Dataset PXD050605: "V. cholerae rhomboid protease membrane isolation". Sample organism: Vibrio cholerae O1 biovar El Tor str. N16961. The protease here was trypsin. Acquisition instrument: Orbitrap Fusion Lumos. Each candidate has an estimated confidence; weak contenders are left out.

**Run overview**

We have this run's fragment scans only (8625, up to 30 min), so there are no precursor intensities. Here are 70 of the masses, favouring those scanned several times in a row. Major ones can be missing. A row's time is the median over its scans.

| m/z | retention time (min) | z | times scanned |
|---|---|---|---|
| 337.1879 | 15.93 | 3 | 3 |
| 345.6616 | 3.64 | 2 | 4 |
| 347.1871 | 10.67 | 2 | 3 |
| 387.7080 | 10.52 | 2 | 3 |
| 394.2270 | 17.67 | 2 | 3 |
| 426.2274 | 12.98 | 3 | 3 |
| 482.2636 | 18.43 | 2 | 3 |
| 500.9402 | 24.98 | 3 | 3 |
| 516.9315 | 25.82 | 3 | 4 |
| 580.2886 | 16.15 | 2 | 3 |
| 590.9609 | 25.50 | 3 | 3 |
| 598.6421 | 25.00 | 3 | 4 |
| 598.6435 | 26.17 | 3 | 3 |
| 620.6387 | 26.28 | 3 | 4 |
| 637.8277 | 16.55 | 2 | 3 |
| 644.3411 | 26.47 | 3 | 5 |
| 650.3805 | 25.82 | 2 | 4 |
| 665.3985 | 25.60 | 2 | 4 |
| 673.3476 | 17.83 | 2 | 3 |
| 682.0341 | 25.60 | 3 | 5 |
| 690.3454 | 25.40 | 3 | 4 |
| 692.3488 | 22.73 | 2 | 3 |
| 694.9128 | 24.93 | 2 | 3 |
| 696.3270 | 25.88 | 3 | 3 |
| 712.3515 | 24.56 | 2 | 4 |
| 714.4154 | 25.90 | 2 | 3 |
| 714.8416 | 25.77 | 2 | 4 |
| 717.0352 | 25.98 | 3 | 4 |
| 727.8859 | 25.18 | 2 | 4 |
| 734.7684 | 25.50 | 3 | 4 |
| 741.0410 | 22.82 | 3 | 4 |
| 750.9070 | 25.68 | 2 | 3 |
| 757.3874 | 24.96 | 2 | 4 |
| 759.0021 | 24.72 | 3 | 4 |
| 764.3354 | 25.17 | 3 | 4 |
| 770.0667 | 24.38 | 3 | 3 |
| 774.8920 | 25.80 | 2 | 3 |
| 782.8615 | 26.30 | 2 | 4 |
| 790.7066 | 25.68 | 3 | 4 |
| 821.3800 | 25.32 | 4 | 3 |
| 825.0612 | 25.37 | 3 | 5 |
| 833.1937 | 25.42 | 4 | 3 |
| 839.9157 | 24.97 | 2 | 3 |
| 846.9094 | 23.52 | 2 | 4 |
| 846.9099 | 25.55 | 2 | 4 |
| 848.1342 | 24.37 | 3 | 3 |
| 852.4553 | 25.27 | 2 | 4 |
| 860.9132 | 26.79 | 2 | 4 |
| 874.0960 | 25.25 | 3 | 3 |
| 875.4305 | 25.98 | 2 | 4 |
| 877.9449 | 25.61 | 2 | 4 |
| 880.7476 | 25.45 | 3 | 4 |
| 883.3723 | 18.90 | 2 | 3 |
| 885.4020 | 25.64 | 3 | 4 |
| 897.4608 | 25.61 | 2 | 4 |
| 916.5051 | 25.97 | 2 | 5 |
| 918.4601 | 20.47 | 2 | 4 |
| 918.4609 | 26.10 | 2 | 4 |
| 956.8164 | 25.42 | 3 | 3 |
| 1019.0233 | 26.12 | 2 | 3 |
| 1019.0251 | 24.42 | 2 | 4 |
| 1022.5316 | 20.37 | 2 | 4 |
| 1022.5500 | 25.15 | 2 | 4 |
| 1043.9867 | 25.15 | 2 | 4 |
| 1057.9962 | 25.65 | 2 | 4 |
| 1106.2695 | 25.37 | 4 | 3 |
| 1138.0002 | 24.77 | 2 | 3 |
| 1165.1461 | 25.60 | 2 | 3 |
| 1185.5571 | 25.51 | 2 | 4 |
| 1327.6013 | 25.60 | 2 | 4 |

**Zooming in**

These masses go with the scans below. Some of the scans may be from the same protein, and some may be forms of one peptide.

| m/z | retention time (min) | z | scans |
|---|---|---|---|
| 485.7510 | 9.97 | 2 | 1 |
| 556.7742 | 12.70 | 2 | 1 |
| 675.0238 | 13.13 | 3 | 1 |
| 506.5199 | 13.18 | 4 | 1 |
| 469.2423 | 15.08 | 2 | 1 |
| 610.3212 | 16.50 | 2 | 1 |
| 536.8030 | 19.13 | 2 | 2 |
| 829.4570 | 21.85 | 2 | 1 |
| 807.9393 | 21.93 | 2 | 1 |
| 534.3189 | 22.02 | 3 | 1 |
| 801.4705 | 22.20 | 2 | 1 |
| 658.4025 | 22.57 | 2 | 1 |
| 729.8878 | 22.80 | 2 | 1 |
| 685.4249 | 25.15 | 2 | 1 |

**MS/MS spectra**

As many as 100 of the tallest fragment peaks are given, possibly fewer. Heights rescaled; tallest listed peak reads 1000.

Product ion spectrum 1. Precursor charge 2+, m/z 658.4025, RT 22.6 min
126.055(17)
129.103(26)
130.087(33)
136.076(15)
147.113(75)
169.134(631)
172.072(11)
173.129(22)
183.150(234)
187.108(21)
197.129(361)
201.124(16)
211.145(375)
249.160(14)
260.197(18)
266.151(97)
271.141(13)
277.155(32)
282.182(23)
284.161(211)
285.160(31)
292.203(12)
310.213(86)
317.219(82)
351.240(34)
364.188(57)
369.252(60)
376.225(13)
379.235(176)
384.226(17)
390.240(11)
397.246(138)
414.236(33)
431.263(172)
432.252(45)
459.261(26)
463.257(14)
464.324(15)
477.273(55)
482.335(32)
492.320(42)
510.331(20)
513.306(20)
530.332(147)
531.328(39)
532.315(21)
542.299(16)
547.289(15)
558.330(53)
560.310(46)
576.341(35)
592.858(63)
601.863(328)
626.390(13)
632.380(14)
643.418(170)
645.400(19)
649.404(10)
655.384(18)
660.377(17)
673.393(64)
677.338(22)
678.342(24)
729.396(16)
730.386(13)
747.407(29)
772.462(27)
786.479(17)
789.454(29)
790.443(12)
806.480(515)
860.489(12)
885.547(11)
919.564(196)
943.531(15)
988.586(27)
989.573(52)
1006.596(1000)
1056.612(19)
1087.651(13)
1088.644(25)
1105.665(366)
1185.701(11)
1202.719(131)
Peak annotations: y1 147.11, y2 260.20, y3 317.22, y4 431.26, y5 530.33, y6 643.42, y7 806.48, y8 919.56, y9 1006.60, y10 1105.67, y11 1202.72, y11 2+ 601.86, b2 211.15, b3 310.21, b4 397.25, b5 510.33, b6 673.39, b7 786.48, b8 885.55, b10 1056.61, y1-H2O 129.10, y1-NH3 130.09, y4-NH3 414.24, y5-NH3 513.31, y6-NH3 626.39, y7-NH3 789.45, y9-H2O 988.59, y9-NH3 989.57, y10-H2O 1087.65, y10-NH3 1088.64, y11-NH3 1185.70, y11-H2O 2+ 592.86, b3-H2O 292.20, b4-H2O 379.24, b5-H2O 492.32, b6-H2O 655.38, a2 183.15, a4 369.25, a5 482.34, a6 645.40, prec-H2O 2+ 649.40, PV-CO internal 169.13, NG internal 172.07, SI-CO internal 173.13, VS internal 187.11, PV internal 197.13, SI internal 201.12, IY-CO internal 249.16, PVS-H2O internal 266.15, VNG internal 271.14, IY internal 277.16, PVS internal 284.16, SIY internal 364.19, YLV internal 376.23, LVNG internal 384.23, IYL internal 390.24, VSIY internal 463.26, SIYL internal 477.27, PVSIY internal 560.31, imm Y 136.08
Plausible peptides:
1. IPVSIYLVNGIK | confident, 99%
From: RNA-binding protein Hfq (hfq, Q9KV11)

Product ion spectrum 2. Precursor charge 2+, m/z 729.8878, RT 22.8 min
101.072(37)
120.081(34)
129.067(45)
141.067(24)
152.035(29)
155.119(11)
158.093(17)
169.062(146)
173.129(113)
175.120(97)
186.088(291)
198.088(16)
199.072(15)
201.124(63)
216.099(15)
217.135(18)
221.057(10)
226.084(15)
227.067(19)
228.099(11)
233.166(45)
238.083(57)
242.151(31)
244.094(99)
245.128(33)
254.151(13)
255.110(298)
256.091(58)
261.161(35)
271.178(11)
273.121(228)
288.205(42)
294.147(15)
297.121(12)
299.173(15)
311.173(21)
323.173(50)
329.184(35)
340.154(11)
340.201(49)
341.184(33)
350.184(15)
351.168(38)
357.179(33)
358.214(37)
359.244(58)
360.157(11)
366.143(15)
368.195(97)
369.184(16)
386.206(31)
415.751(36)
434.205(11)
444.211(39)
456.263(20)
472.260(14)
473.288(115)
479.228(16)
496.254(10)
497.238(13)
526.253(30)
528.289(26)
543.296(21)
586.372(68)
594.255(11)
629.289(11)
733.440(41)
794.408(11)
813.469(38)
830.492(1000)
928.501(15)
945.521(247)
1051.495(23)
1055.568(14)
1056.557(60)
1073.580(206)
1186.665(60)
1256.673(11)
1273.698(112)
Peak annotations: y1 175.12, y2 288.21, y3 359.24, y4 473.29, y5 586.37, y6 733.44, y7 830.49, y7 2+ 415.75, y8 945.52, y9 1073.58, y10 1186.67, y11 1273.70, b2 186.09, b3 273.12, b4 386.21, b6 629.29, y2-NH3 271.18, y4-NH3 456.26, y7-NH3 813.47, y8-NH3 928.50, y9-H2O 1055.57, y9-NH3 1056.56, y9-H2O 2+ 528.29, y11-NH3 1256.67, b2-NH3 169.06, b3-H2O 255.11, b3-NH3 256.09, b4-H2O 368.20, b5-H2O 496.25, b5-NH3 497.24, a2 158.09, a3 245.13, a4 358.21, SL-CO internal 173.13, QS-H2O internal 198.09, SL internal 201.12, QS internal 216.10, FL-CO internal 233.17, LQ internal 242.15, QD internal 244.09, FL internal 261.16, LNA internal 299.17, QSL-H2O internal 311.17, QSL internal 329.18, LQD internal 357.18, DPF internal 360.16, SLQD internal 444.21, PFLN internal 472.26, PFLNA internal 543.30, imm Q 101.07, imm F 120.08
Plausible peptides:
1. GQSLQDPFLNALR | confident, 99%
From: RNA-binding protein Hfq (hfq, Q9KV11)

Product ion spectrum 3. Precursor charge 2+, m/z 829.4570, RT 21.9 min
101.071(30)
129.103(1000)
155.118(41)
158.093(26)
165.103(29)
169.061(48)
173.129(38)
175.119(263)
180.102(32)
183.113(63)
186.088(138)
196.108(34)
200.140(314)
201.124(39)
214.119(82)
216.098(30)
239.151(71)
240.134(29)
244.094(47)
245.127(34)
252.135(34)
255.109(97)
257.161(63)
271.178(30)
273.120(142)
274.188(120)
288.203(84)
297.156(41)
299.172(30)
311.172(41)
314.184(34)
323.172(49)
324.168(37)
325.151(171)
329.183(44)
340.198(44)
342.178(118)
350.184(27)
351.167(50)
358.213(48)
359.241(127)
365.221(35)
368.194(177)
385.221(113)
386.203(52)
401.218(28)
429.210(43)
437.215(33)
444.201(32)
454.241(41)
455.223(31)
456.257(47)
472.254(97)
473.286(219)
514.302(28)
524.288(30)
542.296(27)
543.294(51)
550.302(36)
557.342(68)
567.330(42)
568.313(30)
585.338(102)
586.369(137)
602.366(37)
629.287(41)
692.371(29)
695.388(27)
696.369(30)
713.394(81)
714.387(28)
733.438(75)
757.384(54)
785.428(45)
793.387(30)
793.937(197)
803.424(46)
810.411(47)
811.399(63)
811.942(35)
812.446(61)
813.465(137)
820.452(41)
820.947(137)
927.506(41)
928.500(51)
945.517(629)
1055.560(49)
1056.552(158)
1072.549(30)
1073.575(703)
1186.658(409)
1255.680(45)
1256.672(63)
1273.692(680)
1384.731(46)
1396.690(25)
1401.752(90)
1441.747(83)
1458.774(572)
Relative to scan 2, this peptide measures about 199.14 Da heavier. Recurring here: that scan's y3, y4, y5, y6, y8, y9, y10 and y11. Shifted by that mass: scan 2's b2 to 385.22 (b4 here), b3 to 472.25 (b5 here), b4 to 585.34 (b6 here).
Peak annotations: y1 175.12, y2 288.20, y3 359.24, y4 473.29, y5 586.37, y6 733.44, y8 945.52, y9 1073.58, y10 1186.66, y11 1273.69, y12 1401.75, y13 1458.77, y14 2+ 793.94, b2 200.14, b3 257.16, b4 385.22, b5 472.25, b6 585.34, b7 713.39, b10 1072.55, y1-NH3 158.09, y2-NH3 271.18, y4-NH3 456.26, y7-NH3 813.47, y8-H2O 927.51, y9-H2O 1055.56, y9-NH3 1056.55, y11-H2O 1255.68, y11-NH3 1256.67, y12-NH3 1384.73, y12-H2O 2+ 692.37, y13-NH3 1441.75, y14-NH3 2+ 785.43, b2-NH3 183.11, b3-H2O 239.15, b3-NH3 240.13, b4-NH3 368.19, b5-H2O 454.24, b5-NH3 455.22, b6-H2O 567.33, b6-NH3 568.31, b7-H2O 695.39, b7-NH3 696.37, b8-H2O 810.41, b8-NH3 811.40, a6 557.34, prec-H2O 2+ 820.45, prec-NH3 2+ 820.95, SL-CO internal 173.13, GQ internal 186.09, SL internal 201.12, QS internal 216.10, QD internal 244.09, PF internal 245.13, GQS-H2O internal 255.11, GQS internal 273.12, LNA internal 299.17, QSL-H2O internal 311.17, KGQ internal 314.18, QSL internal 329.18, PFL internal 358.21, GQSL internal 386.20, KGQS internal 401.22, PFLNA internal 543.29, imm Q 101.07
Plausible peptides:
1. AKGQSLQDPFLNALR | confident, 99%
From: RNA-binding protein Hfq (hfq, Q9KV11)

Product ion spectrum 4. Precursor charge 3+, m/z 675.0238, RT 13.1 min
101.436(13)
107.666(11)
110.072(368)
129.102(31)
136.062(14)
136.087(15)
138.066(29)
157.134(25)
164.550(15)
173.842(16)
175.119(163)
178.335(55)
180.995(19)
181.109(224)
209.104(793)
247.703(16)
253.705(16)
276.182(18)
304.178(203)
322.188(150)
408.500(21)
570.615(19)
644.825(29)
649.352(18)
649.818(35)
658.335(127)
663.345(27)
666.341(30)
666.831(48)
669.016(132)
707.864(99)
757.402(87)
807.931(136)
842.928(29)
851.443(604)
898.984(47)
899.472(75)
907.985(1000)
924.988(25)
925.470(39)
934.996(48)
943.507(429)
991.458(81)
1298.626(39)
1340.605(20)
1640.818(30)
Peak annotations: y1 175.12, y9 991.46, y12 2+ 658.34, y13 2+ 707.86, y14 2+ 757.40, y15 2+ 807.93, y16 2+ 851.44, y17 2+ 907.99, y18 2+ 943.51, b2 209.10, b3 322.19, b18 2+ 924.99, y12-NH3 1298.63, y12-NH3 2+ 649.82, y16-NH3 2+ 842.93, y17-H2O 2+ 898.98, y17-NH3 2+ 899.47, y18-NH3 2+ 935.00, b3-H2O 304.18, a2 181.11, prec-H2O 3+ 669.02, imm H 110.07
Plausible peptides:
1. HAISTVVPARPVSHHSGDR | confident, 99%
From: RNA-binding protein Hfq (hfq, Q9KV11)

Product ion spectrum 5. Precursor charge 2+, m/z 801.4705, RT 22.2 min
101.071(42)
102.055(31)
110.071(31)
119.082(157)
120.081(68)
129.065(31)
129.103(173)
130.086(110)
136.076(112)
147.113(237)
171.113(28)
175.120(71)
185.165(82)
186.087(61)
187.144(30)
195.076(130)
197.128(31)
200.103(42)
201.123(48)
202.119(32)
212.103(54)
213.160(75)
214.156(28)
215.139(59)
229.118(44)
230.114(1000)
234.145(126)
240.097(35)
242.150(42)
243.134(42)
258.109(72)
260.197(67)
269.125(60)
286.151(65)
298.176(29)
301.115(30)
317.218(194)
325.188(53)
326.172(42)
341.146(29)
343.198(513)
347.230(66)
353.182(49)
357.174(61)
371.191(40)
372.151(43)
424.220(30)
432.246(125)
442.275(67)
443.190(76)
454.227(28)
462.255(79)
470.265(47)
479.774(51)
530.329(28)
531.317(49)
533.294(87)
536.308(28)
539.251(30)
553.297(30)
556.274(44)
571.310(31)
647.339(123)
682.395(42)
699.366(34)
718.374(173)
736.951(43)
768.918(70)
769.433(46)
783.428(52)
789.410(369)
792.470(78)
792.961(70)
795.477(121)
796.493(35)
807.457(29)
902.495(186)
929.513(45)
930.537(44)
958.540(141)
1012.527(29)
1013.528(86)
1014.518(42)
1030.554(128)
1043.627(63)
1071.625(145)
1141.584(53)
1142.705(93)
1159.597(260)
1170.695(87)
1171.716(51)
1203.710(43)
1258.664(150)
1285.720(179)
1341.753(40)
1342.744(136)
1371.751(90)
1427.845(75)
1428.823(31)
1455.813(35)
Relative to scan 1, the neutral mass is about 286.14 Da heavier. Recurring here: scan 1's y1, y2 and y3. Shifted by that mass: that scan's b10 to 1342.74 (b12 here).
Peak annotations: y1 147.11, y2 260.20, y3 317.22, y4 432.25, y5 531.32, y7 807.46, y11 1203.71, y13 2+ 736.95, b2 286.15, b6 682.40, b7 795.48, b8 958.54, b8 2+ 479.77, b9 1071.63, b9 2+ 536.31, b10 1170.70, b11 1285.72, b12 1342.74, b13 1455.81, y1-H2O 129.10, y1-NH3 130.09, b2-NH3 269.13, a1 102.06, a9 1043.63, a10 1142.71, prec-H2O 2+ 792.47, prec-NH3 2+ 792.96, imm Y 136.08
Plausible peptides:
1. ERIPVSIYLVN[Deamidated]GIK | confident, 99%
From: RNA-binding protein Hfq (hfq, Q9KV11)

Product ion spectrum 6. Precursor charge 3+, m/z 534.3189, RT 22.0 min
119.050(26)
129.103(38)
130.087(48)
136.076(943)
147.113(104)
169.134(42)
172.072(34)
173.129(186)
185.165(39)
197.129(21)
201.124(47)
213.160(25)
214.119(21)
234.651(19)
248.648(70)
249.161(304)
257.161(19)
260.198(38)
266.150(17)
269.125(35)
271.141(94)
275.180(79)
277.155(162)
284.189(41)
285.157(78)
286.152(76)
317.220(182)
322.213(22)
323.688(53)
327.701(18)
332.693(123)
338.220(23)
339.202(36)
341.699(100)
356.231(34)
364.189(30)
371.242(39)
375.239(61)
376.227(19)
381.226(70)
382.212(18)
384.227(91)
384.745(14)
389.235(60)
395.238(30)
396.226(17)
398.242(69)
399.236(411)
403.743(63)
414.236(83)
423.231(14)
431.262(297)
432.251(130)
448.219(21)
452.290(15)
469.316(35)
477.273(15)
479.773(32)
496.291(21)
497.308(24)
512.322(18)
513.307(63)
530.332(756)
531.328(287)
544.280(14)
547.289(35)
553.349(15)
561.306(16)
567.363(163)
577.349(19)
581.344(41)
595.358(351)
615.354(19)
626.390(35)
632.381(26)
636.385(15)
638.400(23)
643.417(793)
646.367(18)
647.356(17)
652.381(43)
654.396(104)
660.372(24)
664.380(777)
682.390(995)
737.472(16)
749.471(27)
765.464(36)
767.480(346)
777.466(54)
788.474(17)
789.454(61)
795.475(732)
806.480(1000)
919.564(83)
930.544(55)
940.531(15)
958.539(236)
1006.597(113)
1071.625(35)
Relative to scan 5, this peptide measures about 0.99 Da lighter. The peaks in common include that scan's b6, b7, b8, b8 2+, b9, y1, y2 and y3. Shifted by that mass: scan 5's y4 to 431.26, y5 to 530.33, y7 to 806.48.
Peak annotations: y1 147.11, y2 260.20, y3 317.22, y4 431.26, y5 530.33, y6 643.42, y6 2+ 322.21, y7 806.48, y7 2+ 403.74, y8 919.56, y9 1006.60, b2 286.15, b3 399.24, b4 496.29, b4 2+ 248.65, b5 595.36, b6 682.39, b6 2+ 341.70, b7 795.48, b7 2+ 398.24, b8 958.54, b8 2+ 479.77, b9 1071.63, y1-H2O 129.10, y1-NH3 130.09, y4-NH3 414.24, y5-NH3 513.31, y6-NH3 626.39, y7-NH3 789.45, b2-NH3 269.13, b3-H2O 381.23, b3-NH3 382.21, b5-H2O 577.35, b6-H2O 664.38, b6-H2O 2+ 332.69, b7-H2O 777.47, b7-H2O 2+ 389.24, b8-H2O 940.53, a3 371.24, a5 567.36, a6 654.40, a7 767.48, a8 930.54, PV-CO internal 169.13, NG internal 172.07, SI-CO internal 173.13, LV-CO internal 185.17, PV internal 197.13, SI internal 201.12, LV internal 213.16, VN internal 214.12, IY-CO internal 249.16, VNG internal 271.14, IY internal 277.16, NGI internal 285.16, SIY internal 364.19, YLV internal 376.23, LVNG internal 384.23, SIYL internal 477.27, imm Y 136.08
Plausible peptides:
1. ERIPVSIYLVNGIK | confident, 99%
From: RNA-binding protein Hfq (hfq, Q9KV11)

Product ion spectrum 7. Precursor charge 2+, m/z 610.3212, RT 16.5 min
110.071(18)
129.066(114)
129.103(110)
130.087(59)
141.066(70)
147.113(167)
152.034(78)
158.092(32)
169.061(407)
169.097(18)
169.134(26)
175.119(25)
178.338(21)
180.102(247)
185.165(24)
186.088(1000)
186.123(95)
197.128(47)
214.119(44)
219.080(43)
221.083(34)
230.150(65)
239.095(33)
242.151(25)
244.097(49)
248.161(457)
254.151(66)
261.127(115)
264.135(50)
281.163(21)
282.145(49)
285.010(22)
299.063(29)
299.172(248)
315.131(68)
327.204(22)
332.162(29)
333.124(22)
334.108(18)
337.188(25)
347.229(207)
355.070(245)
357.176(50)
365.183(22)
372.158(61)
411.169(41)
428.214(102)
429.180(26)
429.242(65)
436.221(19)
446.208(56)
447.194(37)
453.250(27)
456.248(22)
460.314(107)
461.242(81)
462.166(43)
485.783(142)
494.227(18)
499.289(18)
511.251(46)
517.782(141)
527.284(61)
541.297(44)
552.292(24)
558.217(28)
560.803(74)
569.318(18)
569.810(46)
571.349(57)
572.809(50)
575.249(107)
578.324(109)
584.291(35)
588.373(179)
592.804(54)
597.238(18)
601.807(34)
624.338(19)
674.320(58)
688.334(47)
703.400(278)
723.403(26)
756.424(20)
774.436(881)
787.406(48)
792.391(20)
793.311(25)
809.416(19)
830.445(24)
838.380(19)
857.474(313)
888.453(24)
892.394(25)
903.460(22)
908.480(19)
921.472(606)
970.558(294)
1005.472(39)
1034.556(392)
Peak annotations: y1 147.11, y2 248.16, y3 347.23, y4 460.31, y5 588.37, y6 703.40, y7 774.44, y8 921.47, y8 2+ 461.24, y9 1034.56, y9 2+ 517.78, b2 186.09, b3 299.17, b4 446.21, y1-H2O 129.10, y1-NH3 130.09, y2-H2O 230.15, y5-NH3 571.35, y7-H2O 756.42, y8-CH4SO 857.47, y8-H2O 903.46, y8-CH4SO 2+ 429.24, y9-CH4SO 970.56, y9-CH4SO 2+ 485.78, y10-H2O 2+ 572.81, b2-NH3 169.06, b3-H2O 281.16, b3-NH3 282.15, b4-NH3 429.18, b5-CH4SO 453.25, b8-CH4SO 809.42, b9-CH4SO 908.48, a2 158.09, prec-CH4SO 2+ 578.32, prec-NH3 2+ 601.81, M[Oxidation]A internal 219.08, QL internal 242.15, LM[Oxidation] internal 261.13, ADQ internal 315.13, LM[Oxidation]A internal 332.16, M[Oxidation]AD internal 334.11, DQL internal 357.18, ADQL internal 428.21, LM[Oxidation]AD internal 447.19, DQLV internal 456.25, M[Oxidation]ADQ internal 462.17
Plausible peptides:
1. GQLM[Oxidation]ADQLVTK | confident, 99%
From: Uncharacterized protein (VC_1703, Q9KRD9)

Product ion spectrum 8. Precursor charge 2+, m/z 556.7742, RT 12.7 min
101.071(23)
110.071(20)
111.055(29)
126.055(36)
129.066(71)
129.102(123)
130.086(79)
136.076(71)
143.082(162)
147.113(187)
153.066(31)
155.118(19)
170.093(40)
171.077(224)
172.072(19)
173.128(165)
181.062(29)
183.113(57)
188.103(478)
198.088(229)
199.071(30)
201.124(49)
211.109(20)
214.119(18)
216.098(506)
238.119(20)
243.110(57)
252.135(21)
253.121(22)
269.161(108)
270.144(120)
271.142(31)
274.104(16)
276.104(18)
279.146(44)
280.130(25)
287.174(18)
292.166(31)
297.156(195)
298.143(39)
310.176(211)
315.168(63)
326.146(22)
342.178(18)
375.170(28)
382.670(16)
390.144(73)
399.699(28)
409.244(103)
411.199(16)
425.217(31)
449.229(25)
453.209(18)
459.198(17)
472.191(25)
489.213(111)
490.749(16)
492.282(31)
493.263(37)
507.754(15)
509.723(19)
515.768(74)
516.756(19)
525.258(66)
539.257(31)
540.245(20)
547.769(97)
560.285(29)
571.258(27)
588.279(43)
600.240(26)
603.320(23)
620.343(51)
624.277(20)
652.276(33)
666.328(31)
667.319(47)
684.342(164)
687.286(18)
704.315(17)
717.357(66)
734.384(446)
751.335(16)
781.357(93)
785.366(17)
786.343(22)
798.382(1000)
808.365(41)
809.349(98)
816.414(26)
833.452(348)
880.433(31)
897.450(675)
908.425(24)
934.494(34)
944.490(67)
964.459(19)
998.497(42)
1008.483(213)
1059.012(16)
Peak annotations: y1 147.11, y2 310.18, y3 409.24, y5 684.34, y6 798.38, y6 2+ 399.70, y7 897.45, y7 2+ 449.23, y8 998.50, b2 216.10, b3 315.17, y1-H2O 129.10, y1-NH3 130.09, y2-H2O 292.17, y4-CH4SO 492.28, y5-CH4SO 620.34, y5-NH3 667.32, y6-CH4SO 734.38, y6-NH3 781.36, y7-CH4SO 833.45, y8-CH4SO 934.49, y8-H2O 2+ 490.75, b2-H2O 198.09, b2-NH3 199.07, b3-H2O 297.16, b3-NH3 298.14, b4-H2O 411.20, b5-H2O 539.26, b5-NH3 540.25, b7-H2O 785.37, b7-NH3 786.34, a2 188.10, a3 287.17, prec-H2O 2+ 547.77, TV-CO internal 173.13, TV-H2O internal 183.11, TV internal 201.12, VN internal 214.12, NQ internal 243.11, QM[Oxidation] internal 276.10, VNQ internal 342.18, QM[Oxidation]V internal 375.17, NQM[Oxidation] internal 390.14, VNQM[Oxidation] internal 489.21, imm Q 101.07, imm Y 136.08
Plausible peptides:
1. NTVNQM[Oxidation]VYK | confident, 99%
From: RNA-binding protein Hfq (hfq, Q9KV11)

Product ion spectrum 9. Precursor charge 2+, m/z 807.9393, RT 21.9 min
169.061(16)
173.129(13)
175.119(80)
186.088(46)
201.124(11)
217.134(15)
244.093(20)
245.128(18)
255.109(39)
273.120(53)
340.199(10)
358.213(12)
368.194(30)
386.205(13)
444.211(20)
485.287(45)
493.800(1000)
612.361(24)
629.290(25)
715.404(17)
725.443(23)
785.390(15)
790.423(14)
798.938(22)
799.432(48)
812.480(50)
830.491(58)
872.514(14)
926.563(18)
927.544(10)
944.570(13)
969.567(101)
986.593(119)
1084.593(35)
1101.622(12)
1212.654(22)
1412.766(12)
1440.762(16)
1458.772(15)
Against scan 2, this peptide measures about 156.10 Da heavier. Recurring here: scan 2's b2, b3, b4, b6 and y1. Shifted by that mass, divided by the ion's charge: scan 2's y7 to 986.59 (y8 here), y7 2+ to 493.80 (y8 2+ here), y8 to 1101.62 (y9 here).
Peak annotations: y1 175.12, y8 986.59, y8 2+ 493.80, y9 1101.62, y12 2+ 715.40, b2 186.09, b3 273.12, b4 386.21, b6 629.29, b13 1440.76, y5-NH3 612.36, y6-NH3 725.44, y7-NH3 872.51, y8-NH3 969.57, y8-NH3 2+ 485.29, y9-NH3 1084.59, y10-NH3 1212.65, y12-NH3 1412.77, b2-NH3 169.06, b3-H2O 255.11, b4-H2O 368.19, a3 245.13, prec-H2O 2+ 798.94, prec-NH3 2+ 799.43, SL-CO internal 173.13, SL internal 201.12, QD internal 244.09, PFL internal 358.21, SLQD internal 444.21
Plausible peptides:
1. GQSLQDPFLNALRR | probable, 90%
From: RNA-binding protein Hfq (hfq, Q9KV11)

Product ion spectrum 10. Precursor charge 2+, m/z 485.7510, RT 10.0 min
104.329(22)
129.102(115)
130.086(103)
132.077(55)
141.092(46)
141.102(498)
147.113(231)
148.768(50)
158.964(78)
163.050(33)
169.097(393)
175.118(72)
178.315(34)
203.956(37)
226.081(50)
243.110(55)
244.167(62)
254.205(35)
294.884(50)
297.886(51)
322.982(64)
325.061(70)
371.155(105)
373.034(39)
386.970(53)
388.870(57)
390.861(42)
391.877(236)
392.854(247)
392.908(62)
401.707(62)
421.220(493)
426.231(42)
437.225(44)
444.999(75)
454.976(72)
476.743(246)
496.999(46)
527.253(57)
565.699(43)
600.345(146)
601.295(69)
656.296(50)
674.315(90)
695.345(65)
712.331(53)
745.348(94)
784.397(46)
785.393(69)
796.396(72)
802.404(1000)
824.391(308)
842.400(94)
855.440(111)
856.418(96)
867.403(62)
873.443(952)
Peak annotations: y1 147.11, y5 600.35, y7 802.40, y7 2+ 401.71, y8 873.44, y8 2+ 437.23, b2 169.10, b4 371.16, b5 527.25, b7 695.35, b8 824.39, y1-H2O 129.10, y1-NH3 130.09, y4-H2O 426.23, y7-H2O 784.40, y8-H2O 855.44, y8-NH3 856.42, a2 141.10, a8 796.40, prec-H2O 2+ 476.74
Plausible peptides:
1. PASDRPAEK | confident, 99%
From: RNA-binding protein Hfq (hfq, Q9KV11)

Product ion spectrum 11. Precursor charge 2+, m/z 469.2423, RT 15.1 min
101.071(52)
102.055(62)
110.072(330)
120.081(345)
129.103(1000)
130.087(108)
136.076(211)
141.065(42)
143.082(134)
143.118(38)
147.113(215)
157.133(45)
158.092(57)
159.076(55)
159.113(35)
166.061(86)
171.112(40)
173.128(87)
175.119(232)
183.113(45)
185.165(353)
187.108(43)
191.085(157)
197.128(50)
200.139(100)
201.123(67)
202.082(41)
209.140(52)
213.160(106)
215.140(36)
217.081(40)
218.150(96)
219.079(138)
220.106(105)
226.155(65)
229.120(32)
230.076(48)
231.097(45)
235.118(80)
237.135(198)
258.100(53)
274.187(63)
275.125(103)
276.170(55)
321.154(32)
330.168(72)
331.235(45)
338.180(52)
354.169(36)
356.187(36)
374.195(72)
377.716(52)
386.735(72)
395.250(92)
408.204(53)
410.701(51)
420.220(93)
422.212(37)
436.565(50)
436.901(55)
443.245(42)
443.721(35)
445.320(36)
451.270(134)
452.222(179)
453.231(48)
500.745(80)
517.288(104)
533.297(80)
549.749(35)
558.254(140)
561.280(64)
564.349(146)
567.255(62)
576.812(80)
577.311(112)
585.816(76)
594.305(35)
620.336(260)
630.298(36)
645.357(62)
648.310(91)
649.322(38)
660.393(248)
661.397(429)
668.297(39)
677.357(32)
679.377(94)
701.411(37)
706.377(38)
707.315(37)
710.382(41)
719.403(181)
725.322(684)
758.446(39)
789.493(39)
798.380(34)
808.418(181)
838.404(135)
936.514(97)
Peak annotations: y1 175.12, y2 276.17, y4 420.22, y5 533.30, y6 620.34, y7 719.40, b2 219.08, y1-NH3 158.09, a2 191.09
Plausible peptides:
1. SMVSISGTR | probable, 90%
From: Uncharacterized protein (VC_A0002, Q9KNG2)

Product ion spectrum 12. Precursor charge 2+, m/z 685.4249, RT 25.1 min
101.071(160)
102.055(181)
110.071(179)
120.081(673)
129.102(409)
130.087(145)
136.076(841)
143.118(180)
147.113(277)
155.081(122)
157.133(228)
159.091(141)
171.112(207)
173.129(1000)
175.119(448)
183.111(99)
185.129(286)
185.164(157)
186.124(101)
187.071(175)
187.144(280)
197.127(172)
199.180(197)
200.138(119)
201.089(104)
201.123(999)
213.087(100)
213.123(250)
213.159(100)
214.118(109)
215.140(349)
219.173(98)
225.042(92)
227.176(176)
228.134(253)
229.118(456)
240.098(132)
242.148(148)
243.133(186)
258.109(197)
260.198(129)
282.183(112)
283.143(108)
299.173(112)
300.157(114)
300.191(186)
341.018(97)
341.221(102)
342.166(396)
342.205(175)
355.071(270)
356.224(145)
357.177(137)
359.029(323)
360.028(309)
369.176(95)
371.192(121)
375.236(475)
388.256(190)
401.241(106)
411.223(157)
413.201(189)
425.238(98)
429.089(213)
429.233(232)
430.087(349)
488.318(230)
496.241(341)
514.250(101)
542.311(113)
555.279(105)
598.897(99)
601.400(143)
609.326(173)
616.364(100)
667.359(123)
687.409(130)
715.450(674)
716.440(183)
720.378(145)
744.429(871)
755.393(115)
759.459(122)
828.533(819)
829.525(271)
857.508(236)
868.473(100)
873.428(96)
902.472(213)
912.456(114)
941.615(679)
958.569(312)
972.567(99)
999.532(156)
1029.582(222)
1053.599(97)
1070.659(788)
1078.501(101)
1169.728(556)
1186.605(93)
Peak annotations: y1 175.12, y3 375.24, y4 488.32, y5 601.40, y6 715.45, y7 828.53, y8 941.62, y9 1070.66, y10 1169.73, b2 201.12, b3 300.19, b4 429.23, b5 542.31, b2-H2O 183.11, b3-H2O 282.18, b4-H2O 411.22, a2 173.13, a4 401.24, LLN internal 341.22, IVE internal 342.21, imm E 102.06
Plausible peptides:
1. SIVELLNLISLR | confident, 99%
From: Uncharacterized protein (VC_A0002, Q9KNG2)

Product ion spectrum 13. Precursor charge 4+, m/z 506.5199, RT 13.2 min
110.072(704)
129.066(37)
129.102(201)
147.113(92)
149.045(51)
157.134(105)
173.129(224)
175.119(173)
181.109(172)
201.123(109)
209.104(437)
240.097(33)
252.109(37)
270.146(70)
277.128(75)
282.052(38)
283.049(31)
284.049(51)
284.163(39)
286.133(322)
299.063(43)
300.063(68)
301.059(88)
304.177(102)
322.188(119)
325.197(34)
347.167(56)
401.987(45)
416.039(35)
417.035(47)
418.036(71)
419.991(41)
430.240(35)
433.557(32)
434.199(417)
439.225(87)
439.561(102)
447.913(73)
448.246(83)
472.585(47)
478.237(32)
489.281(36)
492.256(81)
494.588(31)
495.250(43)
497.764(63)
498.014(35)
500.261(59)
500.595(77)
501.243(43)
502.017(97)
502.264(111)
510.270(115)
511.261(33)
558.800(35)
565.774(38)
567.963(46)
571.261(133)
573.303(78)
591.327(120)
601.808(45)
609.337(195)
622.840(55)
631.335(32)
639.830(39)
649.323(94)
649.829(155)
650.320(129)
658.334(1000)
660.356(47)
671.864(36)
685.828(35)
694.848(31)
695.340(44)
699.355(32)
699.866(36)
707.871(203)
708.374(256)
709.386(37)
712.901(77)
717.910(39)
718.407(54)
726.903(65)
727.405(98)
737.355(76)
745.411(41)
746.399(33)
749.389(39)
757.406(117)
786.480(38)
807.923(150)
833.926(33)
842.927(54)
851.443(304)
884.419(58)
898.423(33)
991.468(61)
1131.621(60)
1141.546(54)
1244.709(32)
The same neutral mass as scan 4, at another charge and at about the same time. Shared peaks include that scan's b3, y1, y9, y12 2+, y13 2+, y14 2+, y15 2+ and y16 2+.
Peak annotations: y1 175.12, y3 347.17, y4 434.20, y5 571.26, y5 2+ 286.13, y9 991.47, y12 2+ 658.33, y12 3+ 439.23, y13 2+ 707.87, y14 2+ 757.41, y15 2+ 807.92, y16 2+ 851.44, y16 3+ 567.96, b2 209.10, b3 322.19, b5 510.27, b6 609.34, b14 2+ 726.90, y5-H2O 2+ 277.13, y10-NH3 2+ 565.77, y12-H2O 2+ 649.32, y12-NH3 2+ 649.83, y13-NH3 2+ 699.36, y16-NH3 2+ 842.93, b3-H2O 304.18, b5-H2O 492.26, b6-H2O 591.33, b14-H2O 2+ 717.91, a2 181.11, prec-H2O 4+ 502.02, prec-NH3 4+ 502.26, IS-CO internal 173.13, IS internal 201.12, PAR internal 325.20, imm H 110.07, y12 3+ 13C 439.56, y13 2+ 13C 708.37, b14-H2O 2+ 13C 718.41, b14 2+ 13C 727.41
Plausible peptides:
1. HAISTVVPARPVSHHSGDR | confident, 99%
From: RNA-binding protein Hfq (hfq, Q9KV11)

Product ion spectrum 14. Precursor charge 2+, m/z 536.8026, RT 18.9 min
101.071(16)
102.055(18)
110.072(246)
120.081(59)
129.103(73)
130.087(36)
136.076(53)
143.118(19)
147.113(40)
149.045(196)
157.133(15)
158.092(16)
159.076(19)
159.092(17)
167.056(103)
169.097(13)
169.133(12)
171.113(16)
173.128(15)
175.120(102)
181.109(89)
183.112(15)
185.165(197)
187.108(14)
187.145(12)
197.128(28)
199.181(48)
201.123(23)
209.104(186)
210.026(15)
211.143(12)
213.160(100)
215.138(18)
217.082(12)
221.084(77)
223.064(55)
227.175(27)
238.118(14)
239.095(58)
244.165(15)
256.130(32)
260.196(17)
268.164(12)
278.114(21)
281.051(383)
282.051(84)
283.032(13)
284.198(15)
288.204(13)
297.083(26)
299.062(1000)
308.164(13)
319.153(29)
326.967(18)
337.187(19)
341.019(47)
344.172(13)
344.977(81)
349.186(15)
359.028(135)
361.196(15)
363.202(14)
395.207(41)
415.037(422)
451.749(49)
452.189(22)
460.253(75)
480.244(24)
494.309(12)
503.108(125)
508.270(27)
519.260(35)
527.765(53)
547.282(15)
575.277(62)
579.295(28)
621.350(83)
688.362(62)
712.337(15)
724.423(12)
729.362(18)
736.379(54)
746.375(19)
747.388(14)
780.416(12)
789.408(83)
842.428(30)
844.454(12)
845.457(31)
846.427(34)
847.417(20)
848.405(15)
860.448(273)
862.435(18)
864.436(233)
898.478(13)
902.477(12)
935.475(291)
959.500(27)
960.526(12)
Peak annotations: y1 175.12, y4 460.25, y5 575.28, y6 688.36, y7 789.41, y7 2+ 395.21, y8 860.45, y9 959.50, b2 213.16, b3 284.20, b9 898.48, y1-NH3 158.09, y8-H2O 842.43, a2 185.17
Plausible peptides:
1. LVATIDGIDR | confident, 99%
From: tRNA-2-methylthio-N(6)-dimethylallyladenosine synthase (miaB, Q9KTE0)

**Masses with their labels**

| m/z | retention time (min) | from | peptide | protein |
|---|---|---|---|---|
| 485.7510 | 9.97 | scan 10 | PASDRPAEK | hfq |
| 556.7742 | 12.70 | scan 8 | NTVNQM[Oxidation]VYK | hfq |
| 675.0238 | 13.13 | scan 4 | HAISTVVPARPVSHHSGDR | hfq |
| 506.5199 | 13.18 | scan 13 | HAISTVVPARPVSHHSGDR | hfq |
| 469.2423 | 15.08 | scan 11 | SMVSISGTR | Uncharacterized protein (Q9KNG2) |
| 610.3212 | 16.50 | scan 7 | GQLM[Oxidation]ADQLVTK | Uncharacterized protein (Q9KRD9) |
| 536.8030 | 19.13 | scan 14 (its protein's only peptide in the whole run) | LVATIDGIDR | miaB (rests on one peptide) |
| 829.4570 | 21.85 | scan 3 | AKGQSLQDPFLNALR | hfq |
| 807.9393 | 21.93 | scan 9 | GQSLQDPFLNALRR | hfq |
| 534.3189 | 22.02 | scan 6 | ERIPVSIYLVNGIK | hfq |
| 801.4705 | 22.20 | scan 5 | ERIPVSIYLVN[Deamidated]GIK | hfq |
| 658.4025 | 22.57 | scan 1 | IPVSIYLVNGIK | hfq |
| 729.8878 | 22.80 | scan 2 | GQSLQDPFLNALR | hfq |
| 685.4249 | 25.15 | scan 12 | SIVELLNLISLR | Uncharacterized protein (Q9KNG2) |

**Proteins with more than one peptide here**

- Scans 1, 2, 3, 4, 5, 6, 8, 9, 10 and 13: 8 peptides of RNA-binding protein Hfq (hfq, Q9KV11). These scans cover residues 2-31 and 48-84 of its 87 residues.
- Scans 11 and 12: 2 peptides of Uncharacterized protein (VC_A0002, Q9KNG2). These scans cover residues 43-54 and 201-209 of its 658 residues.